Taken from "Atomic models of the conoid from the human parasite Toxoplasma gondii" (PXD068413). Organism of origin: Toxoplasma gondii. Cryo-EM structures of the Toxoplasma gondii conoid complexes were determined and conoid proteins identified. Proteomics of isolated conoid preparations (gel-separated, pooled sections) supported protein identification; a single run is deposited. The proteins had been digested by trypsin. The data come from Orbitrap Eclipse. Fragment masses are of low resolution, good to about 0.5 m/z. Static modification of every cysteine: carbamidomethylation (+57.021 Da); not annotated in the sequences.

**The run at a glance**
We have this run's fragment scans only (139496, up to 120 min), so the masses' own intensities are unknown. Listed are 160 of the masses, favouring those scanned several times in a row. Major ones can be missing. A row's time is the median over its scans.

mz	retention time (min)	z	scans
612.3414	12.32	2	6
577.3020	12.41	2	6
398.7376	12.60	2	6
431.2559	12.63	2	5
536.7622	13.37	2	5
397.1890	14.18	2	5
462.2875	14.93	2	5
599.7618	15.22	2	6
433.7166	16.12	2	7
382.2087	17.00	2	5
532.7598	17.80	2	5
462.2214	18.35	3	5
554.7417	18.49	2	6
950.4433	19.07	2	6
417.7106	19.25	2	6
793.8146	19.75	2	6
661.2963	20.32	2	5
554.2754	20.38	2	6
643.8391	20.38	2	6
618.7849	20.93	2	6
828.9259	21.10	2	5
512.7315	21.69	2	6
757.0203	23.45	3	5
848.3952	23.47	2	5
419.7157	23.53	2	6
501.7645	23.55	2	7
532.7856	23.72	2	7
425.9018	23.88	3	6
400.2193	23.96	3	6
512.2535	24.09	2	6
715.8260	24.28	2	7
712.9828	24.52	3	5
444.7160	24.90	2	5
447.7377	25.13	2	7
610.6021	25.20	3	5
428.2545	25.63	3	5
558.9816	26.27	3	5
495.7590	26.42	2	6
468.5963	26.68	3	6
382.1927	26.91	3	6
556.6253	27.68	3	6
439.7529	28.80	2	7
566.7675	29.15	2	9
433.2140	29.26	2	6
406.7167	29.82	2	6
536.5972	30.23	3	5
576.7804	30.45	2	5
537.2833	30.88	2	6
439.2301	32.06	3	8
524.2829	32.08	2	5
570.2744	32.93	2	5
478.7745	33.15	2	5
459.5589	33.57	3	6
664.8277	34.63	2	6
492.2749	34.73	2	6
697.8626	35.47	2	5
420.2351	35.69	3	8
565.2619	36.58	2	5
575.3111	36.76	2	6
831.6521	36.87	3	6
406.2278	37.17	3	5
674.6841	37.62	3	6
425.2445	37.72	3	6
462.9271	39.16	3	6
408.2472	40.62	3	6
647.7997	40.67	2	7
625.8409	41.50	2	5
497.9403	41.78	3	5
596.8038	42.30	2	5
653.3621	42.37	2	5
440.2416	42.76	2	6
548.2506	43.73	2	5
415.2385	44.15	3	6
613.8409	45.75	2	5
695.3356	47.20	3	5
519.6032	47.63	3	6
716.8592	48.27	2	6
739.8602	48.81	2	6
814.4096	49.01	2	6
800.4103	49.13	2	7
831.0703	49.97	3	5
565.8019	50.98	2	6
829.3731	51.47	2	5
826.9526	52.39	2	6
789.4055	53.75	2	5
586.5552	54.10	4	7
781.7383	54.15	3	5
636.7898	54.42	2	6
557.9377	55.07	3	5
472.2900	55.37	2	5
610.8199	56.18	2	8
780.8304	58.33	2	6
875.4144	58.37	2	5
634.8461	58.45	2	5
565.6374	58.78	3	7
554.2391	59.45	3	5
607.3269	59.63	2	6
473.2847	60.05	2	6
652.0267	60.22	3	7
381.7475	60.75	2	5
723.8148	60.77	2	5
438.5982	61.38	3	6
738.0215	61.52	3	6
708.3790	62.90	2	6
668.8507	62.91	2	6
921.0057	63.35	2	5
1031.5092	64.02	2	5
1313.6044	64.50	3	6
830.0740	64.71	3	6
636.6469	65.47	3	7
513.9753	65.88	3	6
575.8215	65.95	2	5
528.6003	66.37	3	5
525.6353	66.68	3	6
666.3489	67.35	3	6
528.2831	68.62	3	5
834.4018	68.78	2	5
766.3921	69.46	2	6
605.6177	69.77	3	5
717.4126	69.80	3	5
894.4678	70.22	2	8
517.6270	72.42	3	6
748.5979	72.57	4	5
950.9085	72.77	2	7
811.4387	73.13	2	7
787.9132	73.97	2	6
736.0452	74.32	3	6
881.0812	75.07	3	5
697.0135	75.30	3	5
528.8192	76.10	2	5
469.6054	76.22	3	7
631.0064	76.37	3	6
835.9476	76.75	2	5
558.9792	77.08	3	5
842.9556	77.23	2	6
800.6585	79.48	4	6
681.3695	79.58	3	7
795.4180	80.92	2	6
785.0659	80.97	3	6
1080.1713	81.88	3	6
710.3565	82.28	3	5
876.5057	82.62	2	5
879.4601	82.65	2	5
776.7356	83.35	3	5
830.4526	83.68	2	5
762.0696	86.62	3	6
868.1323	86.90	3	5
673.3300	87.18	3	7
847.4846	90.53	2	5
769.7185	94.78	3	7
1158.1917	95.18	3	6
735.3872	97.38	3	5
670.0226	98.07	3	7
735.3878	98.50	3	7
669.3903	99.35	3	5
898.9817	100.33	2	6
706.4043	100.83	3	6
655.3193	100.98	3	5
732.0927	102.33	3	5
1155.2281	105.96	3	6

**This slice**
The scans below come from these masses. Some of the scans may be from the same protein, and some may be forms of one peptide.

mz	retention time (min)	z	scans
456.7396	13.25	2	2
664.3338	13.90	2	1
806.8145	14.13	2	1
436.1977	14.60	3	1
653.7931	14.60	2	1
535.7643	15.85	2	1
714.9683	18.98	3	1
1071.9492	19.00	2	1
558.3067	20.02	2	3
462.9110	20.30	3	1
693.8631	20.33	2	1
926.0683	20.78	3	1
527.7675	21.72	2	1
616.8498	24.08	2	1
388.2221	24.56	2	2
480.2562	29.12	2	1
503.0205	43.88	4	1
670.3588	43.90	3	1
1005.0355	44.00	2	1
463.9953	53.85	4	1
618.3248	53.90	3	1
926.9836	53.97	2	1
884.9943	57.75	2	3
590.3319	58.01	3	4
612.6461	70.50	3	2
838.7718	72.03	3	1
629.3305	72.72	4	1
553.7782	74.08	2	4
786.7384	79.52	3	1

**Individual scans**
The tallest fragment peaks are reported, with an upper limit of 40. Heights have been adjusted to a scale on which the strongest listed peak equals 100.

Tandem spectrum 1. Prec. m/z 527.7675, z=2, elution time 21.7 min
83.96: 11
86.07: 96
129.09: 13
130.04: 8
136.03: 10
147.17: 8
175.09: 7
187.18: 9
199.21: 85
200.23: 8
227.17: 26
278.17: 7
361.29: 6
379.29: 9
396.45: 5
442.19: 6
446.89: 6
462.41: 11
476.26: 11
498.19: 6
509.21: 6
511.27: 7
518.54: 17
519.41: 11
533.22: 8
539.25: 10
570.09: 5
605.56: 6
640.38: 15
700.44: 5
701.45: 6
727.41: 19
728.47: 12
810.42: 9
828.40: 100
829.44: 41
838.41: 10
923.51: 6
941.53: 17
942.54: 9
Explained peaks:
129.09 y1-H2O
147.17 y1
199.21 a2
227.17 b2
278.17 y2
361.29 y3-H2O
379.29 y3
462.41 y8-H2O++
539.25 y4
640.38 y5
727.41 y6
728.47 y6 M+1
810.42 y7-H2O
828.40 y7
829.44 y7 M+1
923.51 y8-H2O
941.53 y8
942.54 y8 M+1
First choice: LLTSTCTMK
Conf.: 0.99
Protein: Uncharacterized protein (TGRH88_046610, A0A7J6JZX6)

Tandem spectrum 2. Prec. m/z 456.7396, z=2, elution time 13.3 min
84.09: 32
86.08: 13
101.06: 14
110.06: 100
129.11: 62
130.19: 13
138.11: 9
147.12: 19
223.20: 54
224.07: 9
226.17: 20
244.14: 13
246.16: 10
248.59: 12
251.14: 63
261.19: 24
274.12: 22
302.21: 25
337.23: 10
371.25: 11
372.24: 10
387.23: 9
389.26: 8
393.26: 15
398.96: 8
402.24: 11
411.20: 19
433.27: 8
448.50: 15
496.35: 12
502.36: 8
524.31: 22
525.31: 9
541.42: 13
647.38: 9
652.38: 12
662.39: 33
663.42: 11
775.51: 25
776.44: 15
Explained peaks:
86.08 imm(L/I)
129.11 y1-H2O
147.12 y1
223.20 a2
244.14 y2-NH3
251.14 b2
261.19 y2
371.25 y3-H2O
389.26 y3
393.26 b3-H2O
411.20 b3
496.35 a4
502.36 y4
524.31 b4
525.31 b4 M+1
652.38 b5
662.39 y5
663.42 y5 M+1
775.51 y6
776.44 y6 M+1
First choice: HLCIQNK
Conf.: 0.99
Protein: Uncharacterized protein (TGRH88_046610, A0A7J6JZX6)

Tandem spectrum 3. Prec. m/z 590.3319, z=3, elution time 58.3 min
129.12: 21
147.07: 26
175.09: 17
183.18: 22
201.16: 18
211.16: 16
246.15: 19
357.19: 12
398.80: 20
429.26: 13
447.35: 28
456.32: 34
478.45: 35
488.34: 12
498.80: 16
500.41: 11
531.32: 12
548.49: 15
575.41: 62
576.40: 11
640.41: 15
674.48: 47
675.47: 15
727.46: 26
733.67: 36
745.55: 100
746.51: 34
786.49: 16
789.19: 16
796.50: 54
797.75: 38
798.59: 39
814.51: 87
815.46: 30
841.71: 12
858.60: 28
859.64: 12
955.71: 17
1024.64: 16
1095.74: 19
Explained peaks:
129.12 y1-H2O
147.07 y1 or a2
175.09 b2
246.15 y2
357.19 b4-H2O or y3-H2O
398.80 b8-H2O++
447.35 b9-H2O++
456.32 b9++
478.45 y9++
488.34 y4
531.32 b5
548.49 b11++
575.41 y5
576.40 y5 M+1
674.48 y6
675.47 y6 M+1
727.46 b7
733.67 y14++
745.55 y7
746.51 y7 M+1
789.19 y15-H2O++
796.50 b8-H2O
797.75 y15++
814.51 b8
815.46 b8 M+1
841.71 y16++
858.60 y8
859.64 y8 M+1
955.71 y9
1024.64 b10
1095.74 b11
First choice: SSEARPVSPLAVSLEVK
Conf.: 0.99
Protein: Uncharacterized protein (TGRH88_046610, A0A7J6JZX6)

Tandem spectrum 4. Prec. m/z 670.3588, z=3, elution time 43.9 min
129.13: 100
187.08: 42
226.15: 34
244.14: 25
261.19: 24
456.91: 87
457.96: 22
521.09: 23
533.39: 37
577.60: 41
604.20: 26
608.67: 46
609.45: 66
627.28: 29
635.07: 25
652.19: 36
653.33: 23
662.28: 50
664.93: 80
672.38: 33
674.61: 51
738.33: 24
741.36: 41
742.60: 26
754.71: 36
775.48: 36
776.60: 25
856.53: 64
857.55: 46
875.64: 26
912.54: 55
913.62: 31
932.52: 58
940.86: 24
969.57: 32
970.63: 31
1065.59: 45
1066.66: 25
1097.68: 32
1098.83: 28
Against scan 2, this peptide measures about 1096.59 Da heavier. Recurring here: scan 2's y2, y5 and y6.
Explained peaks:
129.13 a1 or y1-H2O
244.14 y2-NH3
261.19 y2
456.91 y7++
521.09 y8++
577.60 y9++
635.07 y10++
662.28 y5
674.61 b11++
741.36 b6
754.71 b12++
775.48 y6
856.53 b7
857.55 b7 M+1
912.54 y7
913.62 y7 M+1
969.57 b8
1097.68 b9
First choice: RQVLEDDLKHLCIQNK
Conf.: 0.99
Protein: Uncharacterized protein (TGRH88_046610, A0A7J6JZX6)

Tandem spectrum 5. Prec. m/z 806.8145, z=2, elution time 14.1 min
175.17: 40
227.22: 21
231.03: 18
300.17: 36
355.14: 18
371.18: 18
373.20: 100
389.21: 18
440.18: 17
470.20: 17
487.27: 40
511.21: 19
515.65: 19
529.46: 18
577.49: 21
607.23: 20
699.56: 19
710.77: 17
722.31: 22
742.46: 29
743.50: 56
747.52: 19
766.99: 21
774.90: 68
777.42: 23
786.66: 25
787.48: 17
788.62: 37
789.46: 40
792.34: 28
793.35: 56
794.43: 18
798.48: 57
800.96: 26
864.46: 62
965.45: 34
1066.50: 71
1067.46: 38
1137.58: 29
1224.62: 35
Explained peaks:
175.17 y1
231.03 b2
300.17 b3-H2O
371.18 b4-H2O
389.21 b4
607.23 y5
722.31 y6
793.35 y7
794.43 y7 M+1
864.46 y8
965.45 y9
1066.50 y10
1067.46 y10 M+1
1137.58 y11
1224.62 y12
First choice: DDSASATTAADDDSDR
Conf.: 0.99
Protein: Uncharacterized protein (TGRH88_046610, A0A7J6JZX6)

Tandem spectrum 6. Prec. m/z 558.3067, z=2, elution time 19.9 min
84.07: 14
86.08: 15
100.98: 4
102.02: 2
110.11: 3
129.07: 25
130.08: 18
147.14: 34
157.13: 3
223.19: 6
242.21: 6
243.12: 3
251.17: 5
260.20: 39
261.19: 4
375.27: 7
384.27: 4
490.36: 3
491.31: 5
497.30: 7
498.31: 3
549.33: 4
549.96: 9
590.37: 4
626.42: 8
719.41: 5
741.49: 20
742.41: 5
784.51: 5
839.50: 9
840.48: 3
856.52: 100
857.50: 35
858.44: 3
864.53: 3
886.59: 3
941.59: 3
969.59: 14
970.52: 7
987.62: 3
Compared with scan 4, this peptide measures about 893.46 Da lighter. Recurring here: that scan's b6, b7 and b8.
Explained peaks:
86.08 imm(L/I)
129.07 a1 or y1-H2O
147.14 y1
242.21 y2-H2O
260.20 y2
375.27 y3
384.27 b3
490.36 y4
497.30 b4
498.31 b4 M+1
549.33 prec-H2O++
626.42 b5
741.49 b6
742.41 b6 M+1
839.50 b7-NH3
840.48 b7-NH3 M+1
856.52 b7
857.50 b7 M+1
969.59 b8
970.52 b8 M+1
First choice: RQVLEDDLK
Conf.: 0.99
Protein: Uncharacterized protein (TGRH88_046610, A0A7J6JZX6)

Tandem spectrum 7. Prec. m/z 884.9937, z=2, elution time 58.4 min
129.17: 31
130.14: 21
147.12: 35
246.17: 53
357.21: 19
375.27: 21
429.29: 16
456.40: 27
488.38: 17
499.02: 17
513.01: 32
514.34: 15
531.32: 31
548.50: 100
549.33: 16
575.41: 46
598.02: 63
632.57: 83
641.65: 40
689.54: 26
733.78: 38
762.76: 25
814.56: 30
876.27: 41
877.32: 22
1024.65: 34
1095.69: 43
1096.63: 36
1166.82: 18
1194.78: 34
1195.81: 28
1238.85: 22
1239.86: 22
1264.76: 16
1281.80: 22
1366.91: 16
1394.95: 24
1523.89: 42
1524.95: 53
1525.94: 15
Same neutral mass as scan 3, at another charge and at about the same time. Shared peaks include scan 3's b9++, b10, b11, b11++, y2, y4, y5 and y14++.
Explained peaks:
129.17 y1-H2O
147.12 y1 or a2
246.17 y2
357.21 b4-H2O
375.27 b4 or y3
456.40 b9++
488.38 y4
513.01 b10++ or y10-H2O++
514.34 b5-NH3
531.32 b5
548.50 b11++
575.41 y5
598.02 b12++
641.65 b13++
733.78 y14++
762.76 b15++
814.56 b8
876.27 prec-H2O++
1024.65 b10
1095.69 b11
1096.63 b11 M+1
1166.82 a12
1194.78 b12
1195.81 b12 M+1
1238.85 y12
1264.76 b13-NH3
1281.80 b13
1366.91 a14
1394.95 y13
1523.89 b15
First choice: SSEARPVSPLAVSLEVK
Conf.: 0.99
Protein: Uncharacterized protein (TGRH88_046610, A0A7J6JZX6)

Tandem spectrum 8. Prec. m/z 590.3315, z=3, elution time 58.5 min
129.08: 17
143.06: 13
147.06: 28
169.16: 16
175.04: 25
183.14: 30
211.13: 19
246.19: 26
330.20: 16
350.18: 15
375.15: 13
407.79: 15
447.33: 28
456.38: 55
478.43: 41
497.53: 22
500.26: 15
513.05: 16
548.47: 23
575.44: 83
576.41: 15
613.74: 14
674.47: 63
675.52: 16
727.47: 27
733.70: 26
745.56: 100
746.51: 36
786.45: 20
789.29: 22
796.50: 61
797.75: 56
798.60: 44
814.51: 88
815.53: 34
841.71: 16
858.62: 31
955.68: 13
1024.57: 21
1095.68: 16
The same neutral mass as scan 7, in a different charge state and at about the same time. Shared peaks include that scan's b8, b9++, b10, b11, b11++, y2, y5 and y14++.
Explained peaks:
129.08 y1-H2O
147.06 y1 or a2
175.04 b2
246.19 y2
375.15 b4 or y3
407.79 b8++
447.33 b9-H2O++
456.38 b9++
478.43 y9++
513.05 b10++ or y10-H2O++
548.47 b11++
575.44 y5
576.41 y5 M+1
674.47 y6
675.52 y6 M+1
727.47 b7
733.70 y14++
745.56 y7
746.51 y7 M+1
796.50 b8-H2O
814.51 b8
815.53 b8 M+1
841.71 y16++
858.62 y8
955.68 y9
1024.57 b10
1095.68 b11
First choice: SSEARPVSPLAVSLEVK
Conf.: 0.99
Protein: Uncharacterized protein (TGRH88_046610, A0A7J6JZX6)

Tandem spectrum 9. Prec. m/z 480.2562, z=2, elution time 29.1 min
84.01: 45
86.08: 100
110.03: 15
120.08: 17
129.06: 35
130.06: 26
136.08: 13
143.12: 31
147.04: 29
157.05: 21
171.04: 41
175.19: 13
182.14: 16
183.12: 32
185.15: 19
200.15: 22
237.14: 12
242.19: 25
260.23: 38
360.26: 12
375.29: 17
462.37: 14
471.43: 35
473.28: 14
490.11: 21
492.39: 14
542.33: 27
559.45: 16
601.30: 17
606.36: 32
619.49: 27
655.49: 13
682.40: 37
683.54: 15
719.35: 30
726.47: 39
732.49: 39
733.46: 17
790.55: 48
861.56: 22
Compared with scan 6, this peptide measures about 156.10 Da lighter. Shared peaks include scan 6's y1, y2, y3 and y4.
Explained peaks:
86.08 imm(L/I)
129.06 y1-H2O
147.04 y1
200.15 a2
242.19 y2-H2O
260.23 y2
375.29 y3
471.43 prec-H2O++
473.28 y4-NH3
490.11 y4
601.30 y5-H2O
619.49 y5
682.40 b6-H2O
683.54 b6-H2O M+1
732.49 y6
733.46 y6 M+1
First choice: QVLEDDLK
Conf.: 0.99
Protein: Uncharacterized protein (TGRH88_046610, A0A7J6JZX6)

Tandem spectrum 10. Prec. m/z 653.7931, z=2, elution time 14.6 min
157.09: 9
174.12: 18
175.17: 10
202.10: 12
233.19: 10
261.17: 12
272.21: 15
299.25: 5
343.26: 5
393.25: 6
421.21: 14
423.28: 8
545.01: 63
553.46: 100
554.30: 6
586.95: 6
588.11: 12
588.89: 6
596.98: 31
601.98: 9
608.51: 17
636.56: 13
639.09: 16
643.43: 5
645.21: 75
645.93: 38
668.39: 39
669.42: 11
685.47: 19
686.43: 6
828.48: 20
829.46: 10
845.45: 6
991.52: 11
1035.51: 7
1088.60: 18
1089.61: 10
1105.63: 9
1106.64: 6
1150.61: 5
Explained peaks:
157.09 y1-H2O
174.12 a2
175.17 y1
202.10 b2
272.21 y2
299.25 b3
343.26 y5++
423.28 y6++
553.46 y8++
596.98 y9++
645.21 prec-H2O++
668.39 y5-NH3
669.42 y5-NH3 M+1
685.47 y5
686.43 y5 M+1
828.48 y6-NH3
829.46 y6-NH3 M+1
845.45 y6
991.52 y7-NH3
1035.51 b8
1088.60 y8-NH3
1089.61 y8-NH3 M+1
1105.63 y8
1106.64 y8 M+1
First choice: NSPYCPCRPR
Conf.: 0.99
Protein: Uncharacterized protein (TGRH88_046610, A0A7J6JZX6)

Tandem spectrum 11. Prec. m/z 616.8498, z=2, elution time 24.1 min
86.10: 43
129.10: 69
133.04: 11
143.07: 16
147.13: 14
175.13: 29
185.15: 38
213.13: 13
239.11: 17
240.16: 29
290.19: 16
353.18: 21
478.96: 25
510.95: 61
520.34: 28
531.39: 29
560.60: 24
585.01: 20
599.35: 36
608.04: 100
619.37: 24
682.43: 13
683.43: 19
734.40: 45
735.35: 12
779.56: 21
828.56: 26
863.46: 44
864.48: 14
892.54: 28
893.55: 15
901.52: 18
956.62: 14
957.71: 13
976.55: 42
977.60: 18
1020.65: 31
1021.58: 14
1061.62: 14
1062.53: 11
Explained peaks:
129.10 y1-H2O
147.13 y1
185.15 a2
213.13 b2
510.95 y8++
560.60 y9++
608.04 prec-H2O++
779.56 y6
892.54 y7
893.55 y7 M+1
956.62 b8-NH3
1020.65 y8
1021.58 y8 M+1
First choice: IVKLEM(+15.99)ENLK
Conf.: 0.85
Protein: Uncharacterized protein (TGRH88_046610, A0A7J6JZX6)

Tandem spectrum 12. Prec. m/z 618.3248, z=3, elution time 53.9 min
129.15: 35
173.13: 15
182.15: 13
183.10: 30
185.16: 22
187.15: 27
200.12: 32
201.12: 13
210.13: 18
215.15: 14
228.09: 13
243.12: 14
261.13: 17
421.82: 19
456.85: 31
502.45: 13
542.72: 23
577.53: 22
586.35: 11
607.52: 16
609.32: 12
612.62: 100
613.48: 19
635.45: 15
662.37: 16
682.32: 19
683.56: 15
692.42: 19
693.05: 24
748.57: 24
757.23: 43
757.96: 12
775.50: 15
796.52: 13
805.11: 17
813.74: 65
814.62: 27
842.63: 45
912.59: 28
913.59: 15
Against scan 4, this peptide measures about 156.10 Da lighter. The peaks in common include that scan's y2, y5, y6, y7, y7++ and y9++.
Explained peaks:
129.15 y1-H2O
200.12 a2
210.13 b2-H2O
228.09 b2
243.12 y2-H2O
261.13 y2
456.85 y7++
502.45 y4
577.53 y9++
612.62 prec-H2O+++
662.37 y5
682.32 b6-H2O
692.42 y11++
757.23 y12++
775.50 y6
813.74 y13++
912.59 y7
913.59 y7 M+1
First choice: QVLEDDLKHLCIQNK
Conf.: 0.99
Protein: Uncharacterized protein (TGRH88_046610, A0A7J6JZX6)

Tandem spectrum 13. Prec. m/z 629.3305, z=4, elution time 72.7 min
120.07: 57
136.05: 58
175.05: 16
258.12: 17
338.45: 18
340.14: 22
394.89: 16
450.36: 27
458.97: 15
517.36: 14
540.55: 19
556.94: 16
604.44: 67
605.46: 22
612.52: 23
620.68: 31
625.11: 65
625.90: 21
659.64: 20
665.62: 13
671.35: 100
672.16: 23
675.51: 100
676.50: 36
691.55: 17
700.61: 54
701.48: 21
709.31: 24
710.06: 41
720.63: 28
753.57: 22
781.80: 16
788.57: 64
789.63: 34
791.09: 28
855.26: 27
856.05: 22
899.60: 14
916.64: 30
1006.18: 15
Explained peaks:
120.07 imm(F)
136.05 imm(Y)
175.05 y1
258.12 b2
338.45 y6++
340.14 b3-NH3
394.89 y7++
458.97 y8++
517.36 y4
540.55 y9++
604.44 y5
605.46 y5 M+1
625.11 prec-H2O++++
671.35 y17+++
675.51 y6
676.50 y6 M+1
709.31 b12-H2O++
788.57 y7
789.63 y7 M+1
791.09 b13-H2O++
916.64 y8
1006.18 y17++
First choice: QEVFPVREDFSTYQLASTIKR
Conf.: 0.99
Protein: Uncharacterized protein (TGRH88_046610, A0A7J6JZX6)

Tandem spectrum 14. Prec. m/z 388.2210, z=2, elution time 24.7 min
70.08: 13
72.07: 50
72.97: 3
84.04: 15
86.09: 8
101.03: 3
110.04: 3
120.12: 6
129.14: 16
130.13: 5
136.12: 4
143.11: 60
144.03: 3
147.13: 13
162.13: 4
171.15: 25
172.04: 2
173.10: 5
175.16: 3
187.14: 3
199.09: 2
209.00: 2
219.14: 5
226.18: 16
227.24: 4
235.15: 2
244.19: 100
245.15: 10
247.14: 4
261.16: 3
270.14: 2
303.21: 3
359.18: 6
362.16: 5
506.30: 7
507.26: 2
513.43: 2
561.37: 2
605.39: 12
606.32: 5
Explained peaks:
70.08 imm(P)
72.07 imm(V)
120.12 imm(F)
129.14 y1-H2O
143.11 a2
147.13 y1
171.15 b2
226.18 y2-H2O
244.19 y2
270.14 b3
303.21 y5++
359.18 y3
506.30 y4
507.26 y4 M+1
605.39 y5
606.32 y5 M+1
First choice: AVVFDPK
Conf.: 0.99
Protein: Uncharacterized protein (TGRH88_046610, A0A7J6JZX6)

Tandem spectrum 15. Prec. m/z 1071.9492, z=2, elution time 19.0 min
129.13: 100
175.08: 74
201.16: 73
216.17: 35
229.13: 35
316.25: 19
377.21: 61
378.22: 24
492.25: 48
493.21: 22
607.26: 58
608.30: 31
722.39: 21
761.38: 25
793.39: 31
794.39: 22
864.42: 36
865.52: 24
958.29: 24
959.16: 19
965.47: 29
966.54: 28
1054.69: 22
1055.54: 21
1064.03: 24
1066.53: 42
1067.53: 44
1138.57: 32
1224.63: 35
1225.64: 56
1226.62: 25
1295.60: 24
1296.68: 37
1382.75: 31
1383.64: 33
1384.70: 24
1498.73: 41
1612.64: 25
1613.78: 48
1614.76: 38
Relative to scan 5, the neutral mass is about 530.27 Da heavier. The peaks in common include that scan's y1, y5, y6, y7, y8, y9, y10 and y12. Shifted by that mass: scan 5's b2 to 761.38 (b7 here).
Explained peaks:
175.08 y1
201.16 a2
229.13 b2
316.25 b3
377.21 y3
492.25 y4
607.26 y5
722.39 y6
761.38 b7
793.39 y7
864.42 y8
865.52 y8 M+1
958.29 y19++
965.47 y9
1066.53 y10
1224.63 y12
1295.60 y13
1382.75 y14
1383.64 y14 M+1
1612.64 y16
First choice: DISSKDDSASATTAADDDSDR
Conf.: 0.99
Protein: Uncharacterized protein (TGRH88_046610, A0A7J6JZX6)

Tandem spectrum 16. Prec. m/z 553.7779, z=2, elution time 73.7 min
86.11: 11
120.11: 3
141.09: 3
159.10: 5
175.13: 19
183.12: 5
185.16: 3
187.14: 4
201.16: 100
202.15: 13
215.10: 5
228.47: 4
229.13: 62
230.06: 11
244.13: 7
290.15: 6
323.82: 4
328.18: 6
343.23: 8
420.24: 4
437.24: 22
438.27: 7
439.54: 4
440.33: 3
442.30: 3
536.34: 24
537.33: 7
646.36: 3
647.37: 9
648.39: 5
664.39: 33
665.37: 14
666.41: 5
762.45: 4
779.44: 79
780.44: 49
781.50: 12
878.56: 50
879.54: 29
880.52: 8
Explained peaks:
86.11 imm(L/I)
120.11 imm(F)
175.13 y1
201.16 a2
229.13 b2
290.15 y2
328.18 b3
420.24 y3-NH3
437.24 y3
438.27 y3 M+1
536.34 y4
537.33 y4 M+1
646.36 y5-H2O
647.37 y5-NH3
648.39 y5-NH3 M+1
664.39 y5
665.37 y5 M+1
762.45 y6-NH3
779.44 y6
780.44 y6 M+1
878.56 y7
879.54 y7 M+1
First choice: DLVDQVFDR
Conf.: 0.99
Protein: Uncharacterized protein (TGRH88_046610, A0A7J6JZX6)

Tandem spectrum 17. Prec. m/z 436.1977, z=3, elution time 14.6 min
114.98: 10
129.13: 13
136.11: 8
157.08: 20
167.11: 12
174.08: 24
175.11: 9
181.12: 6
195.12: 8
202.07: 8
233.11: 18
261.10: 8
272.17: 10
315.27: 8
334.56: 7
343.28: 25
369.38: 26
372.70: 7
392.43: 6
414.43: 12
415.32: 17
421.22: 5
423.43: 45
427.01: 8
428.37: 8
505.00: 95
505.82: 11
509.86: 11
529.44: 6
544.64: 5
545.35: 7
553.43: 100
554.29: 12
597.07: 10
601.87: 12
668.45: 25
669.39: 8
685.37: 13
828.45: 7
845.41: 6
The same neutral mass as scan 10, at another charge and at about the same time. Recurring here: that scan's b2, y2, y5, y5++, y6, y6++, y8++ and y9++.
Explained peaks:
136.11 imm(Y)
157.08 y1-H2O
174.08 a2
202.07 b2
272.17 y2
343.28 y5++
369.38 y8+++
423.43 y6++
428.37 y3
505.00 y7++
553.43 y8++
597.07 y9++
685.37 y5
828.45 y6-NH3
845.41 y6
First choice: NSPYCPCRPR
Conf.: 0.99
Protein: Uncharacterized protein (TGRH88_046610, A0A7J6JZX6)

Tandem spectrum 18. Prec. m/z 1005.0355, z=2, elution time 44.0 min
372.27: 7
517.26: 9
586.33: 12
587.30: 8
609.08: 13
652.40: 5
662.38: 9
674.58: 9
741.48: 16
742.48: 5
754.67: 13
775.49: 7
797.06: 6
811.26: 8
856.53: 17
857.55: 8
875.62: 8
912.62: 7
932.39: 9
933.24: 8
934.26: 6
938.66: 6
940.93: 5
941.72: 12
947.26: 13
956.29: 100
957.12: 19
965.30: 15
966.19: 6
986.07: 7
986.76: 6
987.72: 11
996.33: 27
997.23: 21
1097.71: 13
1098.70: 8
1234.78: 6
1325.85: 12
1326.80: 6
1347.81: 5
The same neutral mass as scan 4, at another charge and at about the same time. The peaks in common include that scan's b6, b7, b9, b11++, b12++, y5, y6 and y7.
Explained peaks:
372.27 y3-NH3
662.38 y5
674.58 b11++
741.48 b6
742.48 b6 M+1
754.67 b12++
775.49 y6
856.53 b7
857.55 b7 M+1
912.62 y7
932.39 b15++
996.33 prec-H2O++
1097.71 b9
1098.70 b9 M+1
1234.78 b10
1347.81 b11
First choice: RQVLEDDLKHLCIQNK
Conf.: 0.99
Protein: Uncharacterized protein (TGRH88_046610, A0A7J6JZX6)

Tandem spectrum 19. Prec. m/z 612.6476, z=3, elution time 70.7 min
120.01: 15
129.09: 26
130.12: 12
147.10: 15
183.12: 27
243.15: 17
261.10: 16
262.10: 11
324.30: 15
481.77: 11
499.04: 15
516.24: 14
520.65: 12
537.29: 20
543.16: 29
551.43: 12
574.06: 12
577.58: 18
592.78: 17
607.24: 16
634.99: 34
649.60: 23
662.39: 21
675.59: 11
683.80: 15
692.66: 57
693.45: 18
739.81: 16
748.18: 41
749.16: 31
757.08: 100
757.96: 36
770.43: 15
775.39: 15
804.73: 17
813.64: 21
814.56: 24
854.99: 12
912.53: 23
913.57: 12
Against scan 12, the neutral mass is about 17.03 Da lighter. Recurring here: that scan's y2, y5, y6, y7, y9++, y11++, y12++ and y13++.
Explained peaks:
129.09 y1-H2O
147.10 y1
183.12 a2
243.15 y2-H2O
261.10 y2
324.30 b3
577.58 y9++
634.99 y10++
662.39 y5
692.66 y11++
748.18 y12-H2O++
757.08 y12++
775.39 y6
813.64 y13++
912.53 y7
913.57 y7 M+1
First choice: (-17.03)-QVLEDDLKHLCIQNK
Conf.: 0.99
Protein: Uncharacterized protein (TGRH88_046610, A0A7J6JZX6)

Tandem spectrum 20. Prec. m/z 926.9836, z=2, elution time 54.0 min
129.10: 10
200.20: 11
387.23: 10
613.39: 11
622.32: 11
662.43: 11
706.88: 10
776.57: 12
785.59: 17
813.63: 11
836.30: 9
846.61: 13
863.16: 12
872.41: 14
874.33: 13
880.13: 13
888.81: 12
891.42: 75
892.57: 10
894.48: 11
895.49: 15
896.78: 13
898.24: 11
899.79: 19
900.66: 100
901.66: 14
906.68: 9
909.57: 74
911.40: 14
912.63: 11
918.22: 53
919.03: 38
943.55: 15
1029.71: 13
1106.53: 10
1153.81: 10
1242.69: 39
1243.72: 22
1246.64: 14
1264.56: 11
Explained peaks:
129.10 y1-H2O
200.20 a2
662.43 y5
813.63 y13++ or b7
863.16 y14++
895.49 y7-NH3
918.22 prec-H2O++
1153.81 y9
First choice: QVLEDDLKHLCIQNK
Conf.: 0.90
Protein: Uncharacterized protein (TGRH88_046610, A0A7J6JZX6)

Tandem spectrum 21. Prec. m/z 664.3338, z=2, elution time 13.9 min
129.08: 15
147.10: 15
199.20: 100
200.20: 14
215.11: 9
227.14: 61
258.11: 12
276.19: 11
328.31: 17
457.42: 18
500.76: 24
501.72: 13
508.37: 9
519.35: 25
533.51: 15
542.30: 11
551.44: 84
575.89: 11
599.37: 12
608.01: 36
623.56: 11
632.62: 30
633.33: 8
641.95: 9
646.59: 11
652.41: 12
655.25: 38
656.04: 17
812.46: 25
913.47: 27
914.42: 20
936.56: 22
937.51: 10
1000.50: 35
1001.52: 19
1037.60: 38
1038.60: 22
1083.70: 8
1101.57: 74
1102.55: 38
Against scan 1, this peptide measures about 273.13 Da heavier. The peaks in common include that scan's b2 and y1. Shifted by that mass: that scan's y3 to 652.41 (y5 here), y4 to 812.46 (y6 here), y5 to 913.47 (y7 here), y6 to 1000.50 (y8 here), y7 to 1101.57 (y9 here).
Explained peaks:
129.08 y1-H2O
147.10 y1
199.20 a2
227.14 b2
258.11 y2-H2O
276.19 y2
328.31 b3
457.42 y7++
500.76 y8++
542.30 y9-H2O++
551.44 y4 or y9++
608.01 y10++
652.41 y5
655.25 prec-H2O++
812.46 y6
913.47 y7
914.42 y7 M+1
1000.50 y8
1001.52 y8 M+1
1101.57 y9
1102.55 y9 M+1
First choice: LLTSTCTM(+15.99)KEK
Conf.: 0.99
Protein: Uncharacterized protein (TGRH88_046610, A0A7J6JZX6)

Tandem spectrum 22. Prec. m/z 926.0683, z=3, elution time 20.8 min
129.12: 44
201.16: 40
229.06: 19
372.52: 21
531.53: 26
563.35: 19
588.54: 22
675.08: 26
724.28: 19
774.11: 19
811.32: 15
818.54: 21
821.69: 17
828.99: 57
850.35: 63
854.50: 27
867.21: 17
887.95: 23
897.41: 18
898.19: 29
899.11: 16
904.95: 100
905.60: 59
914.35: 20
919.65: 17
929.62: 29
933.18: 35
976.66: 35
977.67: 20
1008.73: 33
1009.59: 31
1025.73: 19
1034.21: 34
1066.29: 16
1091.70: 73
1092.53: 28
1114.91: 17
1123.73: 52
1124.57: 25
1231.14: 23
Explained peaks:
201.16 a2
229.06 b2
563.35 y10++
850.35 y16++ or y25+++
887.95 y26+++
929.62 y18++
1008.73 y20++
1066.29 y21++
1114.91 y22-NH3++ or y22-H2O++
1123.73 y22++
1231.14 y24++
First choice: DISSKDDSASATTAADDDSDRSGSVM(+15.99)R
Conf.: 0.90
Protein: Uncharacterized protein (TGRH88_046610, A0A7J6JZX6)

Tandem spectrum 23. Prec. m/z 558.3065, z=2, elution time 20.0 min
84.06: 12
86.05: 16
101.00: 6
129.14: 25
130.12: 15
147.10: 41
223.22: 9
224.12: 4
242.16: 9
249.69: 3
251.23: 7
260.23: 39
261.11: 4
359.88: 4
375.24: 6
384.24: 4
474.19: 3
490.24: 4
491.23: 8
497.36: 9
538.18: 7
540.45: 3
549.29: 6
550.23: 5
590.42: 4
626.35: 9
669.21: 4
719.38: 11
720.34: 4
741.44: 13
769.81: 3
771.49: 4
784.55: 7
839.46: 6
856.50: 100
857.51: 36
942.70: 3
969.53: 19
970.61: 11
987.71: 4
Same precursor as scan 6 and at about the same time. Recurring here: that scan's b5, b6, b7, b8, y1, y2, y3 and y4.
Explained peaks:
86.05 imm(L/I)
129.14 a1 or y1-H2O
147.10 y1
242.16 y2-H2O
260.23 y2
375.24 y3
384.24 b3
490.24 y4
497.36 b4
549.29 prec-H2O++
626.35 b5
741.44 b6
839.46 b7-NH3
856.50 b7
857.51 b7 M+1
969.53 b8
970.61 b8 M+1
First choice: RQVLEDDLK
Conf.: 0.99
Protein: Uncharacterized protein (TGRH88_046610, A0A7J6JZX6)

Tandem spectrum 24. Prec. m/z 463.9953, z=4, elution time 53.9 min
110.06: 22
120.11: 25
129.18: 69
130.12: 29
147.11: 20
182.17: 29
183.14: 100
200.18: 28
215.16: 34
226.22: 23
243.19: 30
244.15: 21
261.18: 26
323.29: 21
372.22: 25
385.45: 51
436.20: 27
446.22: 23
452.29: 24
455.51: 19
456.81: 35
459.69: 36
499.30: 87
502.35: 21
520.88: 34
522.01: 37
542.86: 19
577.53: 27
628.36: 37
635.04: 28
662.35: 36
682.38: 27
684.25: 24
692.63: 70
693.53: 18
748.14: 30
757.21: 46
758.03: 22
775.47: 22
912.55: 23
Same neutral mass as scan 12, in a different charge state and at about the same time. The peaks in common include scan 12's y4, y5, y6, y7, y7++, y9++, y11++ and y12++.
Explained peaks:
110.06 imm(H)
129.18 y1-H2O
147.11 y1
200.18 a2
243.19 y2-H2O
261.18 y2
323.29 b3-H2O
372.22 y3-NH3
385.45 y9+++
452.29 b4-H2O
456.81 y7++
459.69 prec-H2O++++
502.35 y4
520.88 y8++
542.86 y13+++
577.53 y9++
635.04 y10++
662.35 y5
682.38 b6-H2O
692.63 y11++
757.21 y12++
775.47 y6
912.55 y7
First choice: QVLEDDLKHLCIQNK
Conf.: 0.99
Protein: Uncharacterized protein (TGRH88_046610, A0A7J6JZX6)

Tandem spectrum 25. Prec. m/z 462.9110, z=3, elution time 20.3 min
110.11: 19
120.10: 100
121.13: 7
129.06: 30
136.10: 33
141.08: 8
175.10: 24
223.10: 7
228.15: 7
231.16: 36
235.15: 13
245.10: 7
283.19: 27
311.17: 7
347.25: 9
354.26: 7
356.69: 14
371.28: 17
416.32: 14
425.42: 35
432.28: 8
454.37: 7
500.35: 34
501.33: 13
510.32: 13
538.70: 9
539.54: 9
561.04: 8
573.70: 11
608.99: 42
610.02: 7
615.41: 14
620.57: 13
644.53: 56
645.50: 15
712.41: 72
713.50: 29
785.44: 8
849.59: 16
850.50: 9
Explained peaks:
110.11 imm(H)
120.10 imm(F)
136.10 imm(Y)
175.10 y1
283.19 a2
311.17 b2
354.26 y3-NH3
356.69 y6++
371.28 y3
416.32 y7-H2O++
425.42 y7++
500.35 y4
501.33 y4 M+1
510.32 a4
538.70 y9++
615.41 y5
620.57 y10++
712.41 y6
713.50 y6 M+1
849.59 y7
850.50 y7 M+1
First choice: FYVKHPDEPVR
Conf.: 0.99
Protein: Uncharacterized protein (TGRH88_046610, A0A7J6JZX6)

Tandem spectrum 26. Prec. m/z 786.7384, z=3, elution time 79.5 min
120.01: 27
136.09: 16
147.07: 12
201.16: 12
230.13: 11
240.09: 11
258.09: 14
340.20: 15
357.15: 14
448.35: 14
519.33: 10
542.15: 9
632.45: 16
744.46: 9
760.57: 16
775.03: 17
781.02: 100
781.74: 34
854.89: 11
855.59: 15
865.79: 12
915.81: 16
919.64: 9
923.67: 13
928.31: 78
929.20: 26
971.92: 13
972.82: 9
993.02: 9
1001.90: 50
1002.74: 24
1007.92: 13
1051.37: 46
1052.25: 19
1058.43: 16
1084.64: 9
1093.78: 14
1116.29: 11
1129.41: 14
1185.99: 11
Relative to scan 13, the neutral mass is about 156.10 Da lighter. Shared peaks include scan 13's b2. Moved by the same mass, divided by the ion's charge: scan 13's y5 to 448.35 (y4 here), y6 to 519.33 (y5 here), y7 to 632.45 (y6 here), y8 to 760.57 (y7 here), y17++ to 928.31 (y16++ here).
Explained peaks:
120.01 imm(F)
136.09 imm(Y)
147.07 y1
230.13 a2
240.09 b2-H2O
258.09 b2
340.20 b3-NH3
357.15 b3
448.35 y4
519.33 y5
632.45 y6
744.46 y19+++
760.57 y7
781.02 prec-H2O+++
923.67 y8
928.31 y16++
1001.90 y17++
1051.37 y18++
First choice: QEVFPVREDFSTYQLASTIK
Conf.: 0.90
Protein: Uncharacterized protein (TGRH88_046610, A0A7J6JZX6)

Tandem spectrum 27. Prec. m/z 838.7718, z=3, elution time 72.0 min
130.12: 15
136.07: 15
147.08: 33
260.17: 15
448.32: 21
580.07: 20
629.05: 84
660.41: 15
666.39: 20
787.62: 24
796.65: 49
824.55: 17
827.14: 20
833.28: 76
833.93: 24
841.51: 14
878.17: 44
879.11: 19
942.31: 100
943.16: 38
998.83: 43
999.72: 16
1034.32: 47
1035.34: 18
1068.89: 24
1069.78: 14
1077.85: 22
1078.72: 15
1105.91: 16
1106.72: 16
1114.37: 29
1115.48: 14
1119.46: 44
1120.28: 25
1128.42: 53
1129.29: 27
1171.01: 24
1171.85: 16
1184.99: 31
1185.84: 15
Explained peaks:
130.12 y1-NH3
136.07 imm(Y)
147.08 y1
260.17 y2
448.32 y4
629.05 b10++
660.41 b5
666.39 b16+++
787.62 b13-H2O++
796.65 b13++
878.17 b14++
942.31 b15++
998.83 b16++
1034.32 b17++
1077.85 b18++
1106.72 y19-H2O++
1128.42 b19++
1184.99 b20++
First choice: RQEVFPVREDFSTYQLASTIK
Conf.: 0.99
Protein: Uncharacterized protein (TGRH88_046610, A0A7J6JZX6)

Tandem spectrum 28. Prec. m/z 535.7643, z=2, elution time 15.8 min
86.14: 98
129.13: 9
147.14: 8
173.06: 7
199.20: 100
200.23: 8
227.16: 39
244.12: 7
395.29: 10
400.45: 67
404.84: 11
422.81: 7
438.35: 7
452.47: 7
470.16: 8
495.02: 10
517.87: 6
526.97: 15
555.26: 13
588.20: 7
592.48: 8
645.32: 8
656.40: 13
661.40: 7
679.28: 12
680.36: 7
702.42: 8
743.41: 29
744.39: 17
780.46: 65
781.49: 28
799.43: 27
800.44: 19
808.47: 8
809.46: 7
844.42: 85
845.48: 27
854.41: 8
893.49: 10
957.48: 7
Relative to scan 1, the neutral mass is about 15.99 Da heavier. Recurring here: scan 1's b2 and y1. Moved by the same mass: scan 1's y3 to 395.29, y4 to 555.26, y5 to 656.40, y6 to 743.41, y7 to 844.42.
Explained peaks:
129.13 y1-H2O
147.14 y1
199.20 a2
227.16 b2
395.29 y3
422.81 y7++
526.97 prec-H2O++
555.26 y4
656.40 y5
743.41 y6
744.39 y6 M+1
844.42 y7
845.48 y7 M+1
957.48 y8
First choice: LLTSTCTM(+15.99)K
Conf.: 0.99
Protein: Uncharacterized protein (TGRH88_046610, A0A7J6JZX6)

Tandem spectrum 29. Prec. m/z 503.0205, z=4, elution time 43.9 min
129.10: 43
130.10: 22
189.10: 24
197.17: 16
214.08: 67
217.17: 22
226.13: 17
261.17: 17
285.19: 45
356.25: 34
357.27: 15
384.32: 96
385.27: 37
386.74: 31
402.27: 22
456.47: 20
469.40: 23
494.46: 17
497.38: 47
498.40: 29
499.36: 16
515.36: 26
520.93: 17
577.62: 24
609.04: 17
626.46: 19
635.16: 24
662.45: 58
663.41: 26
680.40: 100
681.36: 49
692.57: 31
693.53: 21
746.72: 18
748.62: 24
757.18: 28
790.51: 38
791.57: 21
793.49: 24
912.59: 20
The same neutral mass as scan 4, in a different charge state and at about the same time. Recurring here: scan 4's y2, y5, y7, y8++, y9++ and y10++.
Explained peaks:
129.10 a1 or y1-H2O
261.17 y2
285.19 b2
356.25 a3
384.32 b3
469.40 a4
497.38 b4
520.93 y8++
577.62 y9++
609.04 b10-H2O++
626.46 b5
635.16 y10++
662.45 y5
663.41 y5 M+1
692.57 y11++
757.18 y12++
912.59 y7
First choice: RQVLEDDLKHLCIQNK
Conf.: 0.99
Protein: Uncharacterized protein (TGRH88_046610, A0A7J6JZX6)

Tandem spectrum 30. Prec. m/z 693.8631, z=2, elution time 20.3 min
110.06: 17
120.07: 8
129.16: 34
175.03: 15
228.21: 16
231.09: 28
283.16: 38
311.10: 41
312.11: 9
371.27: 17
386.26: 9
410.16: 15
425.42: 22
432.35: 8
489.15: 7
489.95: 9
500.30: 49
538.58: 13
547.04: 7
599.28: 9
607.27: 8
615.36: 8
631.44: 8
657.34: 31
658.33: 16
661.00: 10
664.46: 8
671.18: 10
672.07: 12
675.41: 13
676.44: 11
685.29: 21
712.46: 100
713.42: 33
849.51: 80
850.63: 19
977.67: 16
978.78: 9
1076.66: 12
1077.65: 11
Same neutral mass as scan 25, at another charge and at about the same time. The peaks in common include scan 25's b2, y1, y3, y4, y5, y6, y7 and y7++.
Explained peaks:
110.06 imm(H)
175.03 y1
283.16 a2
311.10 b2
371.27 y3
410.16 b3
425.42 y7++
489.15 y8++
500.30 y4
615.36 y5
657.34 b5-H2O
675.41 b5
712.46 y6
713.42 y6 M+1
849.51 y7
850.63 y7 M+1
977.67 y8
978.78 y8 M+1
1076.66 y9
First choice: FYVKHPDEPVR
Conf.: 0.99
Protein: Uncharacterized protein (TGRH88_046610, A0A7J6JZX6)

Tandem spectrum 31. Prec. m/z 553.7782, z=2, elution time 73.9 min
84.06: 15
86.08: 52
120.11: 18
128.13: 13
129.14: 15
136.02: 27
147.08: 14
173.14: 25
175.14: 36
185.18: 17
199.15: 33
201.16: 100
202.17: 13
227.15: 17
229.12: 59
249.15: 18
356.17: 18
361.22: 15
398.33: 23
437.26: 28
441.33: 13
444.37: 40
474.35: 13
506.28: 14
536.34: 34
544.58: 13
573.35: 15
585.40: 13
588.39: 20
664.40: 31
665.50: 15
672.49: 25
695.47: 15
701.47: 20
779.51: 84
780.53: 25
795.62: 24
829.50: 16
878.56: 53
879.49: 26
The same precursor as scan 16 and at about the same time. The peaks in common include scan 16's b2, y1, y3, y4, y5, y6 and y7.
Explained peaks:
86.08 imm(L/I)
120.11 imm(F)
175.14 y1
201.16 a2
229.12 b2
437.26 y3
536.34 y4
664.40 y5
665.50 y5 M+1
779.51 y6
780.53 y6 M+1
878.56 y7
879.49 y7 M+1
First choice: DLVDQVFDR
Conf.: 0.99
Protein: Uncharacterized protein (TGRH88_046610, A0A7J6JZX6)

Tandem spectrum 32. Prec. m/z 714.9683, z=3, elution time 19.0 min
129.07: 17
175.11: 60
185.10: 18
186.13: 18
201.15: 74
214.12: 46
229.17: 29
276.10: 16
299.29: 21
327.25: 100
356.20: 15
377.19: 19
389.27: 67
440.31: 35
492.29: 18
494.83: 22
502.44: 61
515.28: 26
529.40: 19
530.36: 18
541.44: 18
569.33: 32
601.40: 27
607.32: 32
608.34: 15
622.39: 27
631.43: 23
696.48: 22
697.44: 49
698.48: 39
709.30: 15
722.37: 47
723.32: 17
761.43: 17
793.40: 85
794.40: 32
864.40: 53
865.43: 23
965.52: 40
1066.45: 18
The same neutral mass as scan 15, at another charge and at about the same time. Recurring here: that scan's y3, y4, y5, y6, y7, y8, y9 and y10.
Explained peaks:
175.11 y1
201.15 a2
229.17 b2
377.19 y3
492.29 y4
494.83 b10-H2O++
569.33 y11++
607.32 y5
608.34 y5 M+1
631.43 b13-H2O++
709.30 prec-H2O+++
722.37 y6
723.32 y6 M+1
761.43 b7
793.40 y7
794.40 y7 M+1
864.40 y8
865.43 y8 M+1
965.52 y9
1066.45 y10
First choice: DISSKDDSASATTAADDDSDR
Conf.: 0.99
Protein: Uncharacterized protein (TGRH88_046610, A0A7J6JZX6)

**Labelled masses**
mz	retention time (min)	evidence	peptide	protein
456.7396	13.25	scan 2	HLCIQNK	Uncharacterized protein (A0A7J6JZX6)
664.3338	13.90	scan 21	LLTSTCTM(+15.99)KEK	Uncharacterized protein (A0A7J6JZX6)
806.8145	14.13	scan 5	DDSASATTAADDDSDR	Uncharacterized protein (A0A7J6JZX6)
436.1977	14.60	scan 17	NSPYCPCRPR	Uncharacterized protein (A0A7J6JZX6)
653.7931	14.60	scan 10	NSPYCPCRPR	Uncharacterized protein (A0A7J6JZX6)
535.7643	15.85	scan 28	LLTSTCTM(+15.99)K	Uncharacterized protein (A0A7J6JZX6)
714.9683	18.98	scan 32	DISSKDDSASATTAADDDSDR	Uncharacterized protein (A0A7J6JZX6)
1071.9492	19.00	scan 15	DISSKDDSASATTAADDDSDR	Uncharacterized protein (A0A7J6JZX6)
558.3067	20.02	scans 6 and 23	RQVLEDDLK	Uncharacterized protein (A0A7J6JZX6)
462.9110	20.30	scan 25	FYVKHPDEPVR	Uncharacterized protein (A0A7J6JZX6)
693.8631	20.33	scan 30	FYVKHPDEPVR	Uncharacterized protein (A0A7J6JZX6)
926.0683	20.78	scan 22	DISSKDDSASATTAADDDSDRSGSVM(+15.99)R	Uncharacterized protein (A0A7J6JZX6)
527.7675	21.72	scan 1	LLTSTCTMK	Uncharacterized protein (A0A7J6JZX6)
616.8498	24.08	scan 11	IVKLEM(+15.99)ENLK	Uncharacterized protein (A0A7J6JZX6)
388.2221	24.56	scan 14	AVVFDPK	Uncharacterized protein (A0A7J6JZX6)
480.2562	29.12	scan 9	QVLEDDLK	Uncharacterized protein (A0A7J6JZX6)
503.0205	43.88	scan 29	RQVLEDDLKHLCIQNK	Uncharacterized protein (A0A7J6JZX6)
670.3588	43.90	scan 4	RQVLEDDLKHLCIQNK	Uncharacterized protein (A0A7J6JZX6)
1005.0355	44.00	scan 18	RQVLEDDLKHLCIQNK	Uncharacterized protein (A0A7J6JZX6)
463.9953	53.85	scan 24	QVLEDDLKHLCIQNK	Uncharacterized protein (A0A7J6JZX6)
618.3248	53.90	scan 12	QVLEDDLKHLCIQNK	Uncharacterized protein (A0A7J6JZX6)
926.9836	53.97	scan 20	QVLEDDLKHLCIQNK	Uncharacterized protein (A0A7J6JZX6)
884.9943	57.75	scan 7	SSEARPVSPLAVSLEVK	Uncharacterized protein (A0A7J6JZX6)
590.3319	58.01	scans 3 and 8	SSEARPVSPLAVSLEVK	Uncharacterized protein (A0A7J6JZX6)
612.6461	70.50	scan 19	(-17.03)-QVLEDDLKHLCIQNK	Uncharacterized protein (A0A7J6JZX6)
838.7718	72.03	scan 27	RQEVFPVREDFSTYQLASTIK	Uncharacterized protein (A0A7J6JZX6)
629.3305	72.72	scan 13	QEVFPVREDFSTYQLASTIKR	Uncharacterized protein (A0A7J6JZX6)
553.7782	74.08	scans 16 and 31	DLVDQVFDR	Uncharacterized protein (A0A7J6JZX6)
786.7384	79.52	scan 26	QEVFPVREDFSTYQLASTIK	Uncharacterized protein (A0A7J6JZX6)

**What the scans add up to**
- Scans 1, 2, 3, 4, 5, 6, 7, 8, 9, 10, 11, 12, 13, 14, 15, 16, 17, 18, 19, 20, 21, 22, 23, 24, 25, 26, 27, 28, 29, 30, 31 and 32: 19 peptides of Uncharacterized protein (TGRH88_046610, A0A7J6JZX6). These scans cover residues 699-707, 711-721, 758-764, 766-791, 804-841, 863-889 and 903-924 of its 1082 residues.